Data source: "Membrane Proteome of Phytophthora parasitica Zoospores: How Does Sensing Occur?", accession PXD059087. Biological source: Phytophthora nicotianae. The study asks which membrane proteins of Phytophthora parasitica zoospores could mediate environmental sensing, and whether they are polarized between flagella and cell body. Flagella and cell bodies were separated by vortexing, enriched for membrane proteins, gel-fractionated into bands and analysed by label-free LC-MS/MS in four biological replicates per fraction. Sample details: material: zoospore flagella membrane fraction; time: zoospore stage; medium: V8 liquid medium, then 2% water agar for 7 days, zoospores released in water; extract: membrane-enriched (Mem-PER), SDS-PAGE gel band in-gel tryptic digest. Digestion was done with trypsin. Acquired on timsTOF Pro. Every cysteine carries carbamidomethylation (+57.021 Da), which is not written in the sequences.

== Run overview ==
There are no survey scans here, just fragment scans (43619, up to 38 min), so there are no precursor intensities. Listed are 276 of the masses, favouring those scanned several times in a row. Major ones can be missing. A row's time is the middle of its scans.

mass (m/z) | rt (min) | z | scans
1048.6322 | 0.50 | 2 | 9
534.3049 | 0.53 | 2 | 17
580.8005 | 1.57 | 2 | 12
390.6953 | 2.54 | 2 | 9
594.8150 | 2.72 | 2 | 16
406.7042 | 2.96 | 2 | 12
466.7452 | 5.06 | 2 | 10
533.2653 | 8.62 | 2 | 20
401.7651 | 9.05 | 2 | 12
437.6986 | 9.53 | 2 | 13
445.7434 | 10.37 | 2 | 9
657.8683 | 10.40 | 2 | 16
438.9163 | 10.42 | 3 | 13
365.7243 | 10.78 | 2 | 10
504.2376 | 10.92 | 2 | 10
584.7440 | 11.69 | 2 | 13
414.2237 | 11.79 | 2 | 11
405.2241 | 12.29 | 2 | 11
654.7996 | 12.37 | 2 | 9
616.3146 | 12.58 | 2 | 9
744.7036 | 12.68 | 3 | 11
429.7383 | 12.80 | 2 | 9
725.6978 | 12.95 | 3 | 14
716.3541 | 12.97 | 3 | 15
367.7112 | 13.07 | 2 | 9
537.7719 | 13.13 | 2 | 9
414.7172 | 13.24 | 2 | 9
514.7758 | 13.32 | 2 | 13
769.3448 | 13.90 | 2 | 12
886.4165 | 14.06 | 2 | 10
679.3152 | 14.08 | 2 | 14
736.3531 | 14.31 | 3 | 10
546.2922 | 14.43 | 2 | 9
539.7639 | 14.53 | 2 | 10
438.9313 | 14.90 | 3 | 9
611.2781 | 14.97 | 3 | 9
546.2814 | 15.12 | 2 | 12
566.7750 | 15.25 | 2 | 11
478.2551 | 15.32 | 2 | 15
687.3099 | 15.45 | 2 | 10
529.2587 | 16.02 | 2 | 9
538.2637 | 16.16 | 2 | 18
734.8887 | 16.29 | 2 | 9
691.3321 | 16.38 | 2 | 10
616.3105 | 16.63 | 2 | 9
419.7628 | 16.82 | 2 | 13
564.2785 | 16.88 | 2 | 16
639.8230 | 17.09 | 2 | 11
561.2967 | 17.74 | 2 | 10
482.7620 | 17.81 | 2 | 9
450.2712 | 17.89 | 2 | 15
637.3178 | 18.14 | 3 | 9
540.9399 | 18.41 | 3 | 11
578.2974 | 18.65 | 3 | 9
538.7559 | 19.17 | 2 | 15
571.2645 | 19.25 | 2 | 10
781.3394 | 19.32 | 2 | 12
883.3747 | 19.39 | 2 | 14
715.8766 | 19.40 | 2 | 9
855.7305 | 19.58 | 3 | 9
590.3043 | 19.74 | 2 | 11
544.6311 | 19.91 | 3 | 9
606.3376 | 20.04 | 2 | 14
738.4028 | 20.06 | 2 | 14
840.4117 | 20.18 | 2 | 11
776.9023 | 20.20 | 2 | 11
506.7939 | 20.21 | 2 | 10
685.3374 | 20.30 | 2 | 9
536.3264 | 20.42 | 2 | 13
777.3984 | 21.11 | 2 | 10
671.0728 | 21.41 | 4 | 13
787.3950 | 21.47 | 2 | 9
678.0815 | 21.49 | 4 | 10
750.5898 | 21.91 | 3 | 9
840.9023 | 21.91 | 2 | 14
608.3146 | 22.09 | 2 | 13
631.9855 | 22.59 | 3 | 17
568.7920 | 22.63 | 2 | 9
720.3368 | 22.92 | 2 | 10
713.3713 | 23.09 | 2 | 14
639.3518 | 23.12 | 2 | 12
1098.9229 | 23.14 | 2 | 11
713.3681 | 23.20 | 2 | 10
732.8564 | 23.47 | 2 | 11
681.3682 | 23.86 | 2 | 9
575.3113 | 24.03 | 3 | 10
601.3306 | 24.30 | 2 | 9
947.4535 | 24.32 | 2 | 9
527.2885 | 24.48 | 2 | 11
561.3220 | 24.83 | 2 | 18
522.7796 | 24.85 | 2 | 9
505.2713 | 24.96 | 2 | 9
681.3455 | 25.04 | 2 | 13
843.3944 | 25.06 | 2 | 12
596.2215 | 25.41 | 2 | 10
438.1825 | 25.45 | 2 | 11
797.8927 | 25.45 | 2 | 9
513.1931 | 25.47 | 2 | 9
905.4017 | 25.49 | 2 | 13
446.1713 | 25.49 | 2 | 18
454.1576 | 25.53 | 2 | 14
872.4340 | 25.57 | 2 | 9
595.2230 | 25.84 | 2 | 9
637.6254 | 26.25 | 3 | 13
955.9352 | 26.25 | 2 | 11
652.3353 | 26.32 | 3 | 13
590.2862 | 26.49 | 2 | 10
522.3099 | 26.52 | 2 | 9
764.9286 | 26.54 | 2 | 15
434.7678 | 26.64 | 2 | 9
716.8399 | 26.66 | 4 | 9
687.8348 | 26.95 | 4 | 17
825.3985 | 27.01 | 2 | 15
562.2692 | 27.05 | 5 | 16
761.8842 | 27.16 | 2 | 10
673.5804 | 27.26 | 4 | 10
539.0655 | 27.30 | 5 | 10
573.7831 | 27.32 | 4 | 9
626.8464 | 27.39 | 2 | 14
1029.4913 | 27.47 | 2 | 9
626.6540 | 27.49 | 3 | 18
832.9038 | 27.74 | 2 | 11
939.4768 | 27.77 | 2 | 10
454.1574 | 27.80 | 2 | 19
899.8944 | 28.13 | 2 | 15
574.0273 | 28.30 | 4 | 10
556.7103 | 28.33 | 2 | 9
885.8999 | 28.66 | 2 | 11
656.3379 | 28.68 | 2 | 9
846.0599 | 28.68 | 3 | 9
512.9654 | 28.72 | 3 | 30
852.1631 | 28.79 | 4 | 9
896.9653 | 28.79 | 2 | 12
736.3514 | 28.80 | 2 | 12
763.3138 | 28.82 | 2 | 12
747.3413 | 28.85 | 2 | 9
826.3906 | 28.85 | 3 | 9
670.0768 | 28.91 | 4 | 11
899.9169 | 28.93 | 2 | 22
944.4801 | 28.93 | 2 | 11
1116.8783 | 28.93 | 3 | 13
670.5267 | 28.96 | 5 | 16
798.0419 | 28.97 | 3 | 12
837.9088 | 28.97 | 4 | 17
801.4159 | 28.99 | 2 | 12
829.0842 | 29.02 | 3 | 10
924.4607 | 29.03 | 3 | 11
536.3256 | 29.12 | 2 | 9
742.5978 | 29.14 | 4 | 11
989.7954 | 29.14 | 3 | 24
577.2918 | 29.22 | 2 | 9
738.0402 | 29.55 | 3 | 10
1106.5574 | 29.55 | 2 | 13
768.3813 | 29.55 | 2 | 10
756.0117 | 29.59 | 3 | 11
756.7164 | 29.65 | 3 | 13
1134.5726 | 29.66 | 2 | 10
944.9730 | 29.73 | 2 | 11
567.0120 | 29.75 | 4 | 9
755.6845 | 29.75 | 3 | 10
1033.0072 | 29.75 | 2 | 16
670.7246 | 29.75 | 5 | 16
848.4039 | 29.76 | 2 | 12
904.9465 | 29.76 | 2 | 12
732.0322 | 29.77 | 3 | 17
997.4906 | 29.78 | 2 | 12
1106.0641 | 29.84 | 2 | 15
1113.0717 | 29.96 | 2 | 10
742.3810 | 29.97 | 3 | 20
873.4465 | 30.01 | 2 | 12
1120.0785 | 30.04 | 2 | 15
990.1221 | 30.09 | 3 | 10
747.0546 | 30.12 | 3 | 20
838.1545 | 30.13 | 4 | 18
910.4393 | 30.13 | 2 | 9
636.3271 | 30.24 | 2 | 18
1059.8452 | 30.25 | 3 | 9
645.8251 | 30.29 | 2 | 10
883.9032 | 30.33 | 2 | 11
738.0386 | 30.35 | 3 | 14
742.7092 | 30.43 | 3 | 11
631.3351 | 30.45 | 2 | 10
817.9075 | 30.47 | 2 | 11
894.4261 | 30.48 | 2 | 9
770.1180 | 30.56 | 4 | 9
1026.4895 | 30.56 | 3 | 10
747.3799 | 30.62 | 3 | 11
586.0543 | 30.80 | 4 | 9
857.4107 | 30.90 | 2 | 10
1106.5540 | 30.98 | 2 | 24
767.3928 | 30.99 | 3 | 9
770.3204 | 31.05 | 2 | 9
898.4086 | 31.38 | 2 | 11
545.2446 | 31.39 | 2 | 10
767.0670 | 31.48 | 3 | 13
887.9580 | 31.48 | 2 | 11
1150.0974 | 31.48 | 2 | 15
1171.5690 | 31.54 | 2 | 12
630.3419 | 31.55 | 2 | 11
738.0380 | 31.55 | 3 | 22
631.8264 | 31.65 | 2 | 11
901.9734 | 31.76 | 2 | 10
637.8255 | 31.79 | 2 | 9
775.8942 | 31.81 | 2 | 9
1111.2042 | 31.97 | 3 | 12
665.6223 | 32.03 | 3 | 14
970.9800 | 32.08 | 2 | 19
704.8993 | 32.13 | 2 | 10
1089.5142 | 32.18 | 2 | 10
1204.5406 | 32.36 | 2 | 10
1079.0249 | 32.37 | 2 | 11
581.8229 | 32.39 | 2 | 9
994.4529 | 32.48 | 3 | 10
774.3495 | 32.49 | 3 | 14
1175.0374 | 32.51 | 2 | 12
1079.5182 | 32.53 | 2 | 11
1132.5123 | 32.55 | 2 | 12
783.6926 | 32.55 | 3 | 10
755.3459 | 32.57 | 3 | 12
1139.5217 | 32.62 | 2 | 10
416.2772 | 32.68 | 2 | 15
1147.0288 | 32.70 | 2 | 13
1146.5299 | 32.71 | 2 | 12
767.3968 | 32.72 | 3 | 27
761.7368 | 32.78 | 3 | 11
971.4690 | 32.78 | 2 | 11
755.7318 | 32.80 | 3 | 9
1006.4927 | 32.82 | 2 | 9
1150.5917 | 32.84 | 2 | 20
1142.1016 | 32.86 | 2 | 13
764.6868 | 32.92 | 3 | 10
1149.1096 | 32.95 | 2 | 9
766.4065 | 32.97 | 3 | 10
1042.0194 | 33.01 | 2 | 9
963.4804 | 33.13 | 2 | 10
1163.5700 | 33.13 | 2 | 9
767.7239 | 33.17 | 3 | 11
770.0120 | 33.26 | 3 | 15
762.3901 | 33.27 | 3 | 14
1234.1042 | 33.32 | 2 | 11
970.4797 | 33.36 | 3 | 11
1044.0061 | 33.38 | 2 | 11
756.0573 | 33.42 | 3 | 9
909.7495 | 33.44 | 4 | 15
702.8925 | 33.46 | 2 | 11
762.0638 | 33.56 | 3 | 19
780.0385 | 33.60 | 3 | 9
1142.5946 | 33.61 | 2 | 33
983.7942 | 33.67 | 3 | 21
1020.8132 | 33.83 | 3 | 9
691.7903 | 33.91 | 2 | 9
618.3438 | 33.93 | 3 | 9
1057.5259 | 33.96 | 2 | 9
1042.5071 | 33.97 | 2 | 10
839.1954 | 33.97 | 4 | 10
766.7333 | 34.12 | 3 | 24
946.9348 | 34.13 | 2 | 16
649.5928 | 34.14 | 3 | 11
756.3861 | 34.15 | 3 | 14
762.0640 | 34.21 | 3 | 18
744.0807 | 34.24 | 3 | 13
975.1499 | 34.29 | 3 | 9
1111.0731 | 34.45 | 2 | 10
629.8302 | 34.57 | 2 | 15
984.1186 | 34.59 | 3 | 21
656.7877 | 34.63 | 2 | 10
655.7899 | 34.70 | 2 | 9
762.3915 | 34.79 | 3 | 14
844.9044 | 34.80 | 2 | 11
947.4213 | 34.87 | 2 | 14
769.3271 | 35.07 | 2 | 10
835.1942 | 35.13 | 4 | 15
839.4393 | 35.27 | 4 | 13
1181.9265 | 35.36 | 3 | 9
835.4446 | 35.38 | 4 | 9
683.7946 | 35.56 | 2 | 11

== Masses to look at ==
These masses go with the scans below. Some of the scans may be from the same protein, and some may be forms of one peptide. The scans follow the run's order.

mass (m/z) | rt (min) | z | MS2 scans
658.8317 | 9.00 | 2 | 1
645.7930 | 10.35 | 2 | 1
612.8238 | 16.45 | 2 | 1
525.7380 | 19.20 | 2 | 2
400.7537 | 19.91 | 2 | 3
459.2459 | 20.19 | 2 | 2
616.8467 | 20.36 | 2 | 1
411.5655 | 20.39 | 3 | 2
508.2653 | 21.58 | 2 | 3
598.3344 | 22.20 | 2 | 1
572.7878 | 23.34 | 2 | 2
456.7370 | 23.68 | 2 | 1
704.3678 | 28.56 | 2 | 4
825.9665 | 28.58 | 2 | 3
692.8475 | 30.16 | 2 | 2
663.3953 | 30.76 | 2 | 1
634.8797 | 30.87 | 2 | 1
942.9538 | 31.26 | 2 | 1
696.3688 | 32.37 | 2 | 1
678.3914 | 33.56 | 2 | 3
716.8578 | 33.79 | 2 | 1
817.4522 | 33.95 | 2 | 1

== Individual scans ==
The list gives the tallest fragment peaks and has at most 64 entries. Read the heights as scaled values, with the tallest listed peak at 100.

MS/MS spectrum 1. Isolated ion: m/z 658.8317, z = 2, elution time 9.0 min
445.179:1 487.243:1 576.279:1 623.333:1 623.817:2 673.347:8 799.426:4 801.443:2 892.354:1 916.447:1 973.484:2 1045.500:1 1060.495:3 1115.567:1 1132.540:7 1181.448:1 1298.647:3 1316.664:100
Candidates, best first:
1) ALSEDKPQSWR: 0.90
Source protein: Radial spoke head protein 4 A (AM587_10014314, W2KSV1)
Peak labels:
m/z 576.279: y4
m/z 673.347: y5
m/z 801.443: y6
m/z 916.447: y7
m/z 1045.500: y8
m/z 1132.540: y9
m/z 1316.664: precursor

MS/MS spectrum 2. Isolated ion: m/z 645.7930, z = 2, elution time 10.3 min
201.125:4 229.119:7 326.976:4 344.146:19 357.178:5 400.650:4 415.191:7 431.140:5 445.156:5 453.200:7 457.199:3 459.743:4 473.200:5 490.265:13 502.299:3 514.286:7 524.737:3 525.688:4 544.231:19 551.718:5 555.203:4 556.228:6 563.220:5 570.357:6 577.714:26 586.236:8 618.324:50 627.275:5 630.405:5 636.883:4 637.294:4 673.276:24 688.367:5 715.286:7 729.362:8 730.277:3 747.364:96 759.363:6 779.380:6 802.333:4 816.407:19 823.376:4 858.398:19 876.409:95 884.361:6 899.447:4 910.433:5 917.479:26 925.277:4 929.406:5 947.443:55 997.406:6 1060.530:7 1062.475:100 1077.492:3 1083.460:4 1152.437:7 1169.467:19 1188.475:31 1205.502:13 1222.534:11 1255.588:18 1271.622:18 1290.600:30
Candidates, best first:
1) DLDAEEGATGANK: 0.99
Source protein: Radial spoke head protein 4 A (AM587_10014314, W2KSV1)
Peak labels:
m/z 201.125: a2
m/z 229.119: b2
m/z 344.146: b3
m/z 445.156: internal-DAEE
m/z 490.265: y5
m/z 544.231: b5
m/z 618.324: y7
m/z 673.276: b6
m/z 729.362: y8-H2O
m/z 747.364: y8
m/z 858.398: y9-H2O
m/z 876.409: y9
m/z 884.361: b9-H2O
m/z 947.443: y10
m/z 1062.475: y11

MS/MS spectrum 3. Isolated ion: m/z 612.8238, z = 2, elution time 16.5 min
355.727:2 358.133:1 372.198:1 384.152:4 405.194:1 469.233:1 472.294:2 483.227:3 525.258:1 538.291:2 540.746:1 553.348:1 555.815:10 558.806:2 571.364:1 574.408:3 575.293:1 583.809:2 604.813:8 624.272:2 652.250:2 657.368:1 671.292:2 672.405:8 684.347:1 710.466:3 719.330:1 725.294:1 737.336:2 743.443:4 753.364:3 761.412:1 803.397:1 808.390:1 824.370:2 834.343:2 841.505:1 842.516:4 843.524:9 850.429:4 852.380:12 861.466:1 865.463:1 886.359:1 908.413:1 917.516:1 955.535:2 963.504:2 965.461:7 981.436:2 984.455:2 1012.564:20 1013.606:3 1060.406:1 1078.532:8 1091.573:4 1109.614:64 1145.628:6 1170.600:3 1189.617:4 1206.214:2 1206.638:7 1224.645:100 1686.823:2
Candidates, best first:
1) DPGNMHTVILK: 0.99
Source protein: Purple acid phosphatase (AM587_10017654, A0A0W8C7E9)
Peak labels:
m/z 355.727: y6^2
m/z 384.152: b4
m/z 483.227: b9^2
m/z 652.250: b6
m/z 710.466: y6
m/z 824.370: a8
m/z 834.343: b8-H2O
m/z 841.505: y7
m/z 852.380: b8
m/z 955.535: y8
m/z 965.461: b9
m/z 1012.564: y9
m/z 1078.532: b10
m/z 1109.614: y10
m/z 1224.645: precursor

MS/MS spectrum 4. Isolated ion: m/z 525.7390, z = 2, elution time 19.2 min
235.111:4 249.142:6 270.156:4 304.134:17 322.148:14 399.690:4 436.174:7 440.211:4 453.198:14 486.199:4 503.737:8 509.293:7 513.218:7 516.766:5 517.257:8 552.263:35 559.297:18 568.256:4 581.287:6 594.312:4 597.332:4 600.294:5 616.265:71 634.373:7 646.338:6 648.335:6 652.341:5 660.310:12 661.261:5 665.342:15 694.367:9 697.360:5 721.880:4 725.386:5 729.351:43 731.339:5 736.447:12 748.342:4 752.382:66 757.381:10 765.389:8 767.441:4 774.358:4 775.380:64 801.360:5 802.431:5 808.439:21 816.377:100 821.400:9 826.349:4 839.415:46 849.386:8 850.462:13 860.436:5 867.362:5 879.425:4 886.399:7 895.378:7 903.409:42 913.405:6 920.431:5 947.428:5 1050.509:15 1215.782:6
Candidates, best first:
1) FSSLYMM(ox)R: 0.55
2) FSSLYM(ox)MR: 0.45
Source protein: Purple acid phosphatase (AM587_10017654, A0A0W8C7E9)
Peak labels for the leading candidate:
m/z 235.111: b2
m/z 304.134: b3-H2O
m/z 322.148: y2
m/z 399.690: y6-H2O^2
m/z 436.174: y3-NH3
m/z 453.198: y3
m/z 552.263: y4-CH4SO
m/z 616.265: y4
m/z 729.351: y5
m/z 752.382: y6-CH4SO
m/z 816.377: y6
m/z 839.415: y7-CH4SO
m/z 886.399: y7-NH3
m/z 903.409: y7

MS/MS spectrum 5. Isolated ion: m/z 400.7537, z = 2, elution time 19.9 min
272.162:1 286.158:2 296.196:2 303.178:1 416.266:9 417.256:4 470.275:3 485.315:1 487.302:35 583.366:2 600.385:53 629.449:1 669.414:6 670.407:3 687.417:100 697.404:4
Candidates, best first:
1) LSLALQR: 0.99
Source protein: Radial spoke head protein 4 A (AM587_10014314, W2KSV1)
Peak labels:
m/z 272.162: internal-SLA
m/z 296.196: b3-H2O
m/z 303.178: y2
m/z 416.266: y3
m/z 470.275: y4-NH3
m/z 487.302: y4
m/z 583.366: y5-NH3
m/z 600.385: y5
m/z 669.414: y6-H2O
m/z 687.417: y6

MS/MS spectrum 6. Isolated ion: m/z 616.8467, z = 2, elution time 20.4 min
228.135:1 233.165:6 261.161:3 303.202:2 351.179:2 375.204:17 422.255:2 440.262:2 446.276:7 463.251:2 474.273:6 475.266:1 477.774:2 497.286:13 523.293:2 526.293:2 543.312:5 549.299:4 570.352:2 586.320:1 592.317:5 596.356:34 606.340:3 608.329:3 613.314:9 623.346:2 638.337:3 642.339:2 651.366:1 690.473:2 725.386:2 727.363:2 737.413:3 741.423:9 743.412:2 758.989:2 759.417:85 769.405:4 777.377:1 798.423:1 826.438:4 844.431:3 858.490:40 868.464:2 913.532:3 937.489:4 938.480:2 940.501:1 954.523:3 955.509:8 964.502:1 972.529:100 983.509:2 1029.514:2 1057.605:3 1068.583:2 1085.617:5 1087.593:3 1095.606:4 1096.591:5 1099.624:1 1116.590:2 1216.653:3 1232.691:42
Candidates, best first:
1) FLNVYVGHGVK: 0.99
Source protein: Radial spoke head protein 4 A (AM587_10014314, W2KSV1)
Peak labels:
m/z 228.135: internal-LN
m/z 233.165: a2
m/z 261.161: b2
m/z 303.202: y3
m/z 351.179: internal-VGHG
m/z 375.204: b3
m/z 422.255: y4-H2O
m/z 440.262: y4
m/z 446.276: a4
m/z 474.273: b4
m/z 497.286: y5
m/z 543.312: y10^2
m/z 596.356: y6
m/z 608.329: precursor-NH3^2
m/z 759.417: y7
m/z 858.490: y8
m/z 955.509: y9-NH3
m/z 972.529: y9
m/z 1085.617: y10
m/z 1232.691: precursor

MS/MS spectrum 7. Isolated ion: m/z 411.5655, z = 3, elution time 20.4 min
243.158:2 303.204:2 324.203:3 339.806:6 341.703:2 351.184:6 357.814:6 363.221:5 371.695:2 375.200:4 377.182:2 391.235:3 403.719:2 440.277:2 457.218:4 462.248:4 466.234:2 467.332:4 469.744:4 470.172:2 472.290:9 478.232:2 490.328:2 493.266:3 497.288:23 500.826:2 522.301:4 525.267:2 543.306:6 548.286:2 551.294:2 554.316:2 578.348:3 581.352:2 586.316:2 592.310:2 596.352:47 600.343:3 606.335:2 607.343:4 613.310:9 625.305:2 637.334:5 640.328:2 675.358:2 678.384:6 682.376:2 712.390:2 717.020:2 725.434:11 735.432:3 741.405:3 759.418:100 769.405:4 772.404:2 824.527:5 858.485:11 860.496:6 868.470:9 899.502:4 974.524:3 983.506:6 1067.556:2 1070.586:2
The same neutral mass as scan 6, at another charge and at about the same time. Shared peaks include scan 6's b3, y3, y5, y6, y7, y8 and y10^2.
Candidates, best first:
1) FLNVYVGHGVK: 0.99
Source protein: Radial spoke head protein 4 A (AM587_10014314, W2KSV1)
Peak labels:
m/z 303.204: y3
m/z 371.695: y7-NH3^2
m/z 375.200: b3
m/z 377.182: internal-NVY
m/z 457.218: internal-YVGH
m/z 497.288: y5
m/z 543.306: y10^2
m/z 596.352: y6
m/z 637.334: b5
m/z 759.418: y7
m/z 858.485: y8

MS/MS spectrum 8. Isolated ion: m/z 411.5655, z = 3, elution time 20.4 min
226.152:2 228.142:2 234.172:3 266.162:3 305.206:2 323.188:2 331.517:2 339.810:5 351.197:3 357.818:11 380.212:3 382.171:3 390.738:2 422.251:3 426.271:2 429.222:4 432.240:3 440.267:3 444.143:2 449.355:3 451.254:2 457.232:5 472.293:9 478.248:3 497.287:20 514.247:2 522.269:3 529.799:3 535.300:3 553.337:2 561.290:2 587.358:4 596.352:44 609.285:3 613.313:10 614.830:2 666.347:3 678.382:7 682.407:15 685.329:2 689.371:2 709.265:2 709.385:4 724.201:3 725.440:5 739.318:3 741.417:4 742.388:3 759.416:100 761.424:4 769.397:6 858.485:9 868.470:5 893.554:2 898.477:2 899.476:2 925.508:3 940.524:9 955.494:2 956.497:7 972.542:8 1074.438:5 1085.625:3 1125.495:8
The same precursor as scan 7 and at about the same time. Shared peaks include scan 7's y5, y6, y7 and y8.
Candidates, best first:
1) FLNVYVGHGVK: 0.99
Source protein: Radial spoke head protein 4 A (AM587_10014314, W2KSV1)
Peak labels:
m/z 380.212: y7^2
m/z 422.251: y4-H2O
m/z 440.267: y4
m/z 457.232: b8-NH3^2
m/z 478.248: y9-NH3^2
m/z 497.287: y5
m/z 596.352: y6
m/z 742.388: y7-NH3
m/z 759.416: y7
m/z 858.485: y8
m/z 955.494: y9-NH3
m/z 972.542: y9
m/z 1085.625: y10

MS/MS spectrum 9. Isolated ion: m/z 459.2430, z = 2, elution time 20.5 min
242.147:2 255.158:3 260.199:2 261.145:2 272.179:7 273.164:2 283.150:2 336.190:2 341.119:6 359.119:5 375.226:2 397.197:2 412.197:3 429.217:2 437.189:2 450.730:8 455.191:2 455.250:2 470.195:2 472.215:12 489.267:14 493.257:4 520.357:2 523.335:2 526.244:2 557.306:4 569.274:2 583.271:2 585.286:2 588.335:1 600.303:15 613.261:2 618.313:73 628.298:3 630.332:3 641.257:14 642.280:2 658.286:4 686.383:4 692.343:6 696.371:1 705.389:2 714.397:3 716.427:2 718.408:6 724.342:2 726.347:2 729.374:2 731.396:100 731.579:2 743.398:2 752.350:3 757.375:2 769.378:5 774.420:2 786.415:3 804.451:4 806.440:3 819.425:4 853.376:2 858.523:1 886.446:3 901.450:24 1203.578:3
Candidates, best first:
1) WLENDLK: 0.99
Source protein: Purple acid phosphatase (AM587_10017654, A0A0W8C7E9)
Peak labels:
m/z 260.199: y2
m/z 272.179: a2
m/z 359.119: internal-END
m/z 375.226: y3
m/z 429.217: b3
m/z 450.730: precursor-NH3^2
m/z 489.267: y4
m/z 600.303: y5-H2O
m/z 618.313: y5
m/z 641.257: b5-NH3
m/z 658.286: b5
m/z 731.396: y6

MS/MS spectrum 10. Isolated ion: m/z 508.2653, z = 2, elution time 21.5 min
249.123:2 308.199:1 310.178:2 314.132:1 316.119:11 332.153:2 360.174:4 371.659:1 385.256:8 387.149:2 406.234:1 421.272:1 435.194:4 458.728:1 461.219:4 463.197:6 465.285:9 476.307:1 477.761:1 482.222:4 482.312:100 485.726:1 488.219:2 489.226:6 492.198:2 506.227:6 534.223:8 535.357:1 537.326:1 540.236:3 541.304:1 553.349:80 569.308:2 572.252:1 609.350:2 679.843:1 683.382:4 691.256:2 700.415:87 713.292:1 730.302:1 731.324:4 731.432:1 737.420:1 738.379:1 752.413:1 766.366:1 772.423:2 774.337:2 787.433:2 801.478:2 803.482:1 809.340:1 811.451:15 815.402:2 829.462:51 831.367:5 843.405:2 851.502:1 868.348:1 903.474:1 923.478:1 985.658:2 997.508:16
Candidates, best first:
1) GEEFAPPLR: 0.99
Source protein: Radial spoke head protein 4 A (AM587_10014314, W2KSV1)
Peak labels:
m/z 308.199: internal-PPL
m/z 316.119: b3
m/z 385.256: y3
m/z 406.234: y7-H2O^2
m/z 465.285: y4-NH3
m/z 482.312: y4
m/z 506.227: a5
m/z 534.223: b5
m/z 553.349: y5
m/z 700.415: y6
m/z 811.451: y7-H2O
m/z 829.462: y7

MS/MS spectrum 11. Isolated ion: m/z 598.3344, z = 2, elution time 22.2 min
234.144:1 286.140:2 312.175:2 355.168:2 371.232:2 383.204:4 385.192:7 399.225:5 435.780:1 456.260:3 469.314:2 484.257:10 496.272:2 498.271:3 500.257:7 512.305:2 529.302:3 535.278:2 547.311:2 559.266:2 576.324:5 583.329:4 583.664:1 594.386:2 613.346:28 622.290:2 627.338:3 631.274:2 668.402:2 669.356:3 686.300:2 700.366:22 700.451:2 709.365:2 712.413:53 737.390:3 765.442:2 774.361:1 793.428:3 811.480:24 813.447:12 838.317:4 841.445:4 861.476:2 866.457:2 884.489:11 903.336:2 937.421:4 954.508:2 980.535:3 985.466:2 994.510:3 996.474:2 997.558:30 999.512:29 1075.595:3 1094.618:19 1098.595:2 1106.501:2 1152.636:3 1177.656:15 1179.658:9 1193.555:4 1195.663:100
Candidates, best first:
1) TPWVVLTSHR: 0.99
Source protein: Purple acid phosphatase (AM587_10017654, A0A0W8C7E9)
Peak labels:
m/z 312.175: y2
m/z 385.192: b3
m/z 456.260: a4
m/z 484.257: b4
m/z 500.257: y4
m/z 583.329: b5
m/z 613.346: y5
m/z 712.413: y6
m/z 811.480: y7
m/z 884.489: b8
m/z 980.535: y8-NH3
m/z 997.558: y8
m/z 1094.618: y9
m/z 1195.663: precursor

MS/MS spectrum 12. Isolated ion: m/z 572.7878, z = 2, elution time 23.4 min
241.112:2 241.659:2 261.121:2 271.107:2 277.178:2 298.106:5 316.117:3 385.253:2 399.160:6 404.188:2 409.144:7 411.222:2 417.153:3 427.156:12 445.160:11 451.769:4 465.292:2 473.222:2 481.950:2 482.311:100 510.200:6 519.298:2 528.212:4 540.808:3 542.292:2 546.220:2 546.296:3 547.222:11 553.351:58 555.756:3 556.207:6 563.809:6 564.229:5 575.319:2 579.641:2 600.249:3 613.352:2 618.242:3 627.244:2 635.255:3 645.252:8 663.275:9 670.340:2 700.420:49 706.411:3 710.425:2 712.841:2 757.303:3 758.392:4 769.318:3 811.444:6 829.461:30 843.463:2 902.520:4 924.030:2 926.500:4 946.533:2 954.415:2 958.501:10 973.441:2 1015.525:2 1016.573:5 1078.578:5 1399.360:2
Compared with scan 10, the neutral mass is about 129.04 Da heavier. Shared peaks include scan 10's y3, y4, y5, y6 and y7. Moved by the same mass: scan 10's b3 to 445.160 (b4 here), b5 to 663.275 (b6 here).
Candidates, best first:
1) EGEEFAPPLR: 0.99
Source protein: Radial spoke head protein 4 A (AM587_10014314, W2KSV1)
Peak labels:
m/z 277.178: y5^2
m/z 298.106: b3-H2O
m/z 316.117: b3
m/z 385.253: y3
m/z 427.156: b4-H2O
m/z 445.160: b4
m/z 465.292: y4-NH3
m/z 482.311: y4
m/z 553.351: y5
m/z 645.252: b6-H2O
m/z 663.275: b6
m/z 700.420: y6
m/z 811.444: y7-H2O
m/z 829.461: y7
m/z 958.501: y8
m/z 1015.525: y9

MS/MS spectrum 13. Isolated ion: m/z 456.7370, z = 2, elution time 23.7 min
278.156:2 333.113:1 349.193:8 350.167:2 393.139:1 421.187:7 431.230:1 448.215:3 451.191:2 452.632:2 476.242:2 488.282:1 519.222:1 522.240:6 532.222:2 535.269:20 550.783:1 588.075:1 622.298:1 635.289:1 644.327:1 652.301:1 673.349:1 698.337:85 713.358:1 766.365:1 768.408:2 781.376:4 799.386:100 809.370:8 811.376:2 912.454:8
Candidates, best first:
1) LTYWAMK: 0.99
Source protein: Radial spoke head protein 4 A (AM587_10014314, W2KSV1)
Peak labels:
m/z 278.156: y2
m/z 349.193: y3
m/z 421.187: internal-YWA
m/z 522.240: internal-TYWA
m/z 535.269: y4
m/z 698.337: y5
m/z 766.365: b6
m/z 781.376: y6-H2O
m/z 799.386: y6

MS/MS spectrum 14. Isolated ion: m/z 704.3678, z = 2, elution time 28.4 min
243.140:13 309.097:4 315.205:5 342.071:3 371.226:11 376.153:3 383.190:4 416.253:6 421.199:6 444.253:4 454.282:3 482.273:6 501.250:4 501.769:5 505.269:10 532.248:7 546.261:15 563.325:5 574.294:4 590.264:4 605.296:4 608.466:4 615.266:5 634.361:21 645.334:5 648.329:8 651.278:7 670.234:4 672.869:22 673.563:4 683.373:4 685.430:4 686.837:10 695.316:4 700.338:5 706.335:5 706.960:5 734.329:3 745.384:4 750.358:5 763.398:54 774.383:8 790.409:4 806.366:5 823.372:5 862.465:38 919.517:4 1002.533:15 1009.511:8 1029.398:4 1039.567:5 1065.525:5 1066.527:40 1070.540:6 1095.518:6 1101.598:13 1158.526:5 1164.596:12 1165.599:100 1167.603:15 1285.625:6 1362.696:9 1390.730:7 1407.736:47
Candidates, best first:
1) LEVGM(ox)VEAFTAPK: 0.99
Source protein: Purple acid phosphatase (AM587_10017654, A0A0W8C7E9)
Peak labels:
m/z 243.140: b2
m/z 315.205: y3
m/z 376.153: internal-M(ox)VE
m/z 416.253: y4
m/z 546.261: b5
m/z 563.325: y5
m/z 574.294: y11-H2O^2
m/z 634.361: y6
m/z 645.334: b6
m/z 745.384: y7-H2O
m/z 763.398: y7
m/z 774.383: b7
m/z 862.465: y8
m/z 1002.533: y10-CH4SO
m/z 1009.511: y9
m/z 1066.527: y10
m/z 1101.598: y11-CH4SO
m/z 1165.599: y11
m/z 1407.736: precursor

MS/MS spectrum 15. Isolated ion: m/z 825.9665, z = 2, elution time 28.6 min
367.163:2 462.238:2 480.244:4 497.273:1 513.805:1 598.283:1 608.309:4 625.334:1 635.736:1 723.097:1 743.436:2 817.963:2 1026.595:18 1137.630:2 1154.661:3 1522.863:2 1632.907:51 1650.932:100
Candidates, best first:
1) QPGTLQPSVGEVAIVR: 0.90
Source protein: Radial spoke head protein 4 A (AM587_10014314, W2KSV1)
Peak labels:
m/z 367.163: b4-NH3
m/z 480.244: b5-NH3
m/z 497.273: b5
m/z 513.805: y10^2
m/z 608.309: b6-NH3
m/z 625.334: b6
m/z 743.436: y7
m/z 1026.595: y10
m/z 1137.630: y11-NH3
m/z 1154.661: y11
m/z 1522.863: y15
m/z 1650.932: precursor

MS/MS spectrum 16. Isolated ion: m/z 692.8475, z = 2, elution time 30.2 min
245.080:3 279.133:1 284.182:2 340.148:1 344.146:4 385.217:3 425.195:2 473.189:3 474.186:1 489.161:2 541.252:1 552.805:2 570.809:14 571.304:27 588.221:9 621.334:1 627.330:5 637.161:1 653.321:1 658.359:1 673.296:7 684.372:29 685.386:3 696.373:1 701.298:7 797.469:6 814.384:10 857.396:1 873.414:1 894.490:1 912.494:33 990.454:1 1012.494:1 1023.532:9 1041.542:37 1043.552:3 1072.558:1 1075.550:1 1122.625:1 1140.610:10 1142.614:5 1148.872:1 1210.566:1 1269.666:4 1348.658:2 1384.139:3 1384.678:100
Candidates, best first:
1) DEVEDLLWTHK: 0.99
Source protein: Purple acid phosphatase (AM587_10017654, A0A0W8C7E9)
Peak labels:
m/z 245.080: b2
m/z 344.146: b3
m/z 385.217: y3
m/z 425.195: internal-WTH
m/z 473.189: b4
m/z 570.809: y9^2
m/z 571.304: y4
m/z 588.221: b5
m/z 701.298: b6
m/z 797.469: y6
m/z 814.384: b7
m/z 894.490: y7-H2O
m/z 912.494: y7
m/z 1023.532: y8-H2O
m/z 1041.542: y8
m/z 1140.610: y9
m/z 1269.666: y10
m/z 1384.678: precursor

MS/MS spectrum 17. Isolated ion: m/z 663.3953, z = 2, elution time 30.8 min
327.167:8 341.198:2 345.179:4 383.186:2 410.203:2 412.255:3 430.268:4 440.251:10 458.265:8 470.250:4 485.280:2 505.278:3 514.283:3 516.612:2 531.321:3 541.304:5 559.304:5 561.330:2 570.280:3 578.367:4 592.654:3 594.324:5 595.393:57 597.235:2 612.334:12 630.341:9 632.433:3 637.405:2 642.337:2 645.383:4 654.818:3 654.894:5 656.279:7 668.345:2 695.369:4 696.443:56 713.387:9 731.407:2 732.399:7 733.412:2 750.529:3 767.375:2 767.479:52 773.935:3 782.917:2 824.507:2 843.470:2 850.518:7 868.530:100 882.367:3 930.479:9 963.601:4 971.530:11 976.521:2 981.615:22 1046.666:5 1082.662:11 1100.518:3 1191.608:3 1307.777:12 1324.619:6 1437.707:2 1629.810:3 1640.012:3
Candidates, best first:
1) GSVTLTATPPLLR: 0.99
Source protein: Purple acid phosphatase (AM587_10017654, A0A0W8C7E9)
Peak labels:
m/z 327.167: b4-H2O
m/z 345.179: b4
m/z 430.268: a5
m/z 440.251: b5-H2O
m/z 458.265: b5
m/z 541.304: b6-H2O
m/z 559.304: b6
m/z 578.367: y5-NH3
m/z 595.393: y5
m/z 612.334: b7-H2O
m/z 630.341: b7
m/z 696.443: y6
m/z 713.387: b8-H2O
m/z 731.407: b8
m/z 767.479: y7
m/z 850.518: y8-H2O
m/z 868.530: y8
m/z 963.601: y9-H2O
m/z 981.615: y9
m/z 1082.662: y10

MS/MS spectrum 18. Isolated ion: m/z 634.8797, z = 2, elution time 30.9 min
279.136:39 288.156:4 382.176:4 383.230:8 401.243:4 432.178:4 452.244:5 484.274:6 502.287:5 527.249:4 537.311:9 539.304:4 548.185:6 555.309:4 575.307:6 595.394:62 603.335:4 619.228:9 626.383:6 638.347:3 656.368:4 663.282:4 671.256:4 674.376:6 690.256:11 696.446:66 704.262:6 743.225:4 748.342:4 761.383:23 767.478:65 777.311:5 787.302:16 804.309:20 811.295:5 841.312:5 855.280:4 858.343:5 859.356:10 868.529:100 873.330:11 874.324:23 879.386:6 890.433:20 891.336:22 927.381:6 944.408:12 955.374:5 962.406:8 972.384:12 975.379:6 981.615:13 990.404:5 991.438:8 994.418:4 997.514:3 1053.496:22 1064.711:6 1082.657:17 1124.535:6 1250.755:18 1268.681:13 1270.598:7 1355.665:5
Against scan 17, this peptide measures about 57.03 Da lighter. The peaks in common include scan 17's y5, y6, y7, y8, y9 and y10. Shifted by that mass: that scan's b4 to 288.156 (b3 here), b5 to 401.243 (b4 here), b8 to 674.376 (b7 here).
Candidates, best first:
1) SVTLTATPPLLR: 0.99
Source protein: Purple acid phosphatase (AM587_10017654, A0A0W8C7E9)
Peak labels:
m/z 288.156: b3
m/z 383.230: b4-H2O
m/z 401.243: b4
m/z 484.274: b5-H2O
m/z 502.287: b5
m/z 555.309: b6-H2O
m/z 595.394: y5
m/z 656.368: b7-H2O
m/z 674.376: b7
m/z 696.446: y6
m/z 767.478: y7
m/z 868.529: y8
m/z 981.615: y9
m/z 1082.657: y10

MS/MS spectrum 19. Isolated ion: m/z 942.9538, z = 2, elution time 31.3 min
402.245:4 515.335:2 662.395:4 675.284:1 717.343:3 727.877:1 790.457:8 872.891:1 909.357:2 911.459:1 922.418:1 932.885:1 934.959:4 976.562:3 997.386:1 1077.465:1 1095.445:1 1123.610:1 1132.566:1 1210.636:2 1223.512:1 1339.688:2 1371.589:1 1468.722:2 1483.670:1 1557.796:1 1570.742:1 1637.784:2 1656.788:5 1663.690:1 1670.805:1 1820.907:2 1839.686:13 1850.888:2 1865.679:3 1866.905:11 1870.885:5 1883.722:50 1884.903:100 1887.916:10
Candidates, best first:
1) IDSTEESM(ox)SVQFILNR: 0.99
Source protein: Purple acid phosphatase (AM587_10017654, A0A0W8C7E9)
Peak labels:
m/z 402.245: y3
m/z 515.335: y4
m/z 662.395: y5
m/z 675.284: b6
m/z 790.457: y6
m/z 909.357: b8
m/z 976.562: y8
m/z 1095.445: b10
m/z 1123.610: y9
m/z 1210.636: y10
m/z 1223.512: b11
m/z 1339.688: y11
m/z 1468.722: y12
m/z 1483.670: b13
m/z 1656.788: y14
m/z 1884.903: precursor

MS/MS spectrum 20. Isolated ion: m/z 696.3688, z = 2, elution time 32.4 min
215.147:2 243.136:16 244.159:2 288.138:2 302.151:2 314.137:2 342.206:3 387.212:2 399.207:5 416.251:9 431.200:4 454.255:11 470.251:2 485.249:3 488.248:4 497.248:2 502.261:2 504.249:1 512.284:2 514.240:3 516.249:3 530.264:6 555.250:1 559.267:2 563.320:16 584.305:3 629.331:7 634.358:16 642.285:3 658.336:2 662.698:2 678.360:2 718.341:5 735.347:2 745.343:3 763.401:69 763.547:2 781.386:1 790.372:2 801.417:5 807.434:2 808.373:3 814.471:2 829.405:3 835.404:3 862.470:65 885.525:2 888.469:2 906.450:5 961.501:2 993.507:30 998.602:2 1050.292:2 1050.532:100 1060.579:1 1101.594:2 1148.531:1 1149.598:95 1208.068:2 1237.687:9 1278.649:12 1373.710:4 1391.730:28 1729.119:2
Against scan 14, this peptide measures about 16.00 Da lighter. Recurring here: that scan's b2, y4, y5, y6, y7 and y8. Moved by the same mass: that scan's b5 to 530.264, b6 to 629.331, y9 to 993.507, y10 to 1050.532, y11 to 1149.598.
Candidates, best first:
1) LEVGMVEAFTAPK: 0.99
Source protein: Purple acid phosphatase (AM587_10017654, A0A0W8C7E9)
Peak labels:
m/z 243.136: b2
m/z 288.138: internal-VGM
m/z 342.206: b3
m/z 416.251: y4
m/z 431.200: internal-MVEA
m/z 488.248: y9-H2O^2
m/z 530.264: b5
m/z 563.320: y5
m/z 629.331: b6
m/z 634.358: y6
m/z 763.401: y7
m/z 801.417: a8
m/z 829.405: b8
m/z 862.470: y8
m/z 993.507: y9
m/z 1050.532: y10
m/z 1149.598: y11
m/z 1278.649: y12
m/z 1391.730: precursor

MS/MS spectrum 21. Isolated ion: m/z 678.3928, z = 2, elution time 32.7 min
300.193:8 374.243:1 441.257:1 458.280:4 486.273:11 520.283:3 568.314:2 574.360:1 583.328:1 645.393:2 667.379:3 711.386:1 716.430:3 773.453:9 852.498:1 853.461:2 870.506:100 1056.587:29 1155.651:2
Candidates, best first:
1) SLVWPGAASIAVGK: 0.99
Source protein: Radial spoke head protein 4 A (AM587_10014314, W2KSV1)
Peak labels:
m/z 300.193: b3
m/z 374.243: y4
m/z 458.280: a4
m/z 486.273: b4
m/z 520.283: y11-NH3^2
m/z 574.360: y6
m/z 583.328: b5
m/z 645.393: y7
m/z 711.386: b7
m/z 716.430: y8
m/z 773.453: y9
m/z 852.498: y10-H2O
m/z 870.506: y10
m/z 1056.587: y11
m/z 1155.651: y12

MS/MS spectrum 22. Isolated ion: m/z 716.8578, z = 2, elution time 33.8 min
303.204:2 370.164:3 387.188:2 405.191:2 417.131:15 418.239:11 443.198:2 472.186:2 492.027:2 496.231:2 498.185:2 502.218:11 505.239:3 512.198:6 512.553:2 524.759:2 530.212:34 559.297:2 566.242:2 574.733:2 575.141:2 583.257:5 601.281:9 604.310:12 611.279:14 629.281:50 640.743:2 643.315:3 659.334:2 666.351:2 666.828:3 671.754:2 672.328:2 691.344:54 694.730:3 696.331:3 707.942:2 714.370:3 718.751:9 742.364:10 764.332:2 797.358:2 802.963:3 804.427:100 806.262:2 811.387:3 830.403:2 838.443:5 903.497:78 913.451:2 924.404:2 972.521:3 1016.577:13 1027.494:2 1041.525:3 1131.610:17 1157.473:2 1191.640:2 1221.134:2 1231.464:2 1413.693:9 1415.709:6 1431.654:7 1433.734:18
Candidates, best first:
1) DGEDLVISWN(deam)GVK: 0.99
Source protein: Purple acid phosphatase (AM587_10017654, A0A0W8C7E9)
Peak labels:
m/z 303.204: y3
m/z 417.131: b4
m/z 502.218: a5
m/z 512.198: b5-H2O
m/z 530.212: b5
m/z 601.281: a6
m/z 604.310: y5
m/z 629.281: b6
m/z 659.334: y12^2
m/z 691.344: y6
m/z 714.370: a7
m/z 742.364: b7
m/z 804.427: y7
m/z 811.387: b8-H2O
m/z 903.497: y8
m/z 1016.577: y9
m/z 1131.610: y10

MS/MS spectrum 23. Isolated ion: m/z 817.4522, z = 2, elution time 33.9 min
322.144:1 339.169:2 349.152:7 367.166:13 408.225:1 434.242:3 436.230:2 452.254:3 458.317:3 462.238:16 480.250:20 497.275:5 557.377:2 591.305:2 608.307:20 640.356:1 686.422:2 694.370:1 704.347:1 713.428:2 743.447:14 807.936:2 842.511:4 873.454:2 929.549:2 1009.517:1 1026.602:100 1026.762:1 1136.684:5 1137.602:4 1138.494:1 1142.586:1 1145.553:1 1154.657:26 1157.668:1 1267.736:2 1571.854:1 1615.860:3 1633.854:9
Compared with scan 15, this peptide measures about 17.03 Da lighter. The peaks in common include that scan's y7, y10 and y11. Shifted by that mass: that scan's b5 to 480.250, b6 to 608.307.
Candidates, best first:
1) (pyro)-QPGTLQPSVGEVAIVR: 0.99
Source protein: Radial spoke head protein 4 A (AM587_10014314, W2KSV1)
Peak labels:
m/z 339.169: a4
m/z 349.152: b4-H2O
m/z 367.166: b4
m/z 452.254: a5
m/z 458.317: y4
m/z 462.238: b5-H2O
m/z 480.250: b5
m/z 497.275: internal-PGTLQ
m/z 557.377: y5
m/z 608.307: b6
m/z 686.422: y6
m/z 743.447: y7
m/z 842.511: y8
m/z 873.454: b9-H2O
m/z 929.549: y9
m/z 1026.602: y10
m/z 1154.657: y11
m/z 1267.736: y12

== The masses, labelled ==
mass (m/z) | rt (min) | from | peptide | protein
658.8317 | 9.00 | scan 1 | ALSEDKPQSWR | Radial spoke head protein 4 A (W2KSV1)
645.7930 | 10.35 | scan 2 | DLDAEEGATGANK | Radial spoke head protein 4 A (W2KSV1)
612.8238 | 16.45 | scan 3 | DPGNMHTVILK | Purple acid phosphatase (A0A0W8C7E9)
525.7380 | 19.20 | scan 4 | FSSLYMM(ox)R (site uncertain) | Purple acid phosphatase (A0A0W8C7E9)
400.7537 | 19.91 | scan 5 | LSLALQR | Radial spoke head protein 4 A (W2KSV1)
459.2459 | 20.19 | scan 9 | WLENDLK | Purple acid phosphatase (A0A0W8C7E9)
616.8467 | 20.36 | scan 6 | FLNVYVGHGVK | Radial spoke head protein 4 A (W2KSV1)
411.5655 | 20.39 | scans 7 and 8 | FLNVYVGHGVK | Radial spoke head protein 4 A (W2KSV1)
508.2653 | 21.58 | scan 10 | GEEFAPPLR | Radial spoke head protein 4 A (W2KSV1)
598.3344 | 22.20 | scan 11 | TPWVVLTSHR | Purple acid phosphatase (A0A0W8C7E9)
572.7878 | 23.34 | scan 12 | EGEEFAPPLR | Radial spoke head protein 4 A (W2KSV1)
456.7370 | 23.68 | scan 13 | LTYWAMK | Radial spoke head protein 4 A (W2KSV1)
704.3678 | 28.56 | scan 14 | LEVGM(ox)VEAFTAPK | Purple acid phosphatase (A0A0W8C7E9)
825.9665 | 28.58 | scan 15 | QPGTLQPSVGEVAIVR | Radial spoke head protein 4 A (W2KSV1)
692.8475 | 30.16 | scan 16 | DEVEDLLWTHK | Purple acid phosphatase (A0A0W8C7E9)
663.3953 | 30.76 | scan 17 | GSVTLTATPPLLR | Purple acid phosphatase (A0A0W8C7E9)
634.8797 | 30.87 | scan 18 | SVTLTATPPLLR | Purple acid phosphatase (A0A0W8C7E9)
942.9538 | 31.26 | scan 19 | IDSTEESM(ox)SVQFILNR | Purple acid phosphatase (A0A0W8C7E9)
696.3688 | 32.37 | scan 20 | LEVGMVEAFTAPK | Purple acid phosphatase (A0A0W8C7E9)
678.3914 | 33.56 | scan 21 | SLVWPGAASIAVGK | Radial spoke head protein 4 A (W2KSV1)
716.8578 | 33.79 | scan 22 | DGEDLVISWN(deam)GVK | Purple acid phosphatase (A0A0W8C7E9)
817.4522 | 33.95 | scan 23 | (pyro)-QPGTLQPSVGEVAIVR | Radial spoke head protein 4 A (W2KSV1)

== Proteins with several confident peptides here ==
- Scans 1, 2, 5, 6, 7, 8, 10, 12, 13, 15, 21 and 23: 9 peptides of Radial spoke head protein 4 A (AM587_10014314, W2KSV1). These scans cover residues 134-140, 178-197, 325-345, 349-378 and 380-390 of its 447 residues.
- Scans 3, 4, 9, 11, 14, 16, 17, 18, 19, 20 and 22: 10 peptides of Purple acid phosphatase (AM587_10017654, A0A0W8C7E9). These scans cover residues 77-102, 148-155, 178-190, 257-267, 463-469, 476-485, 506-516 and 583-598 of its 612 residues.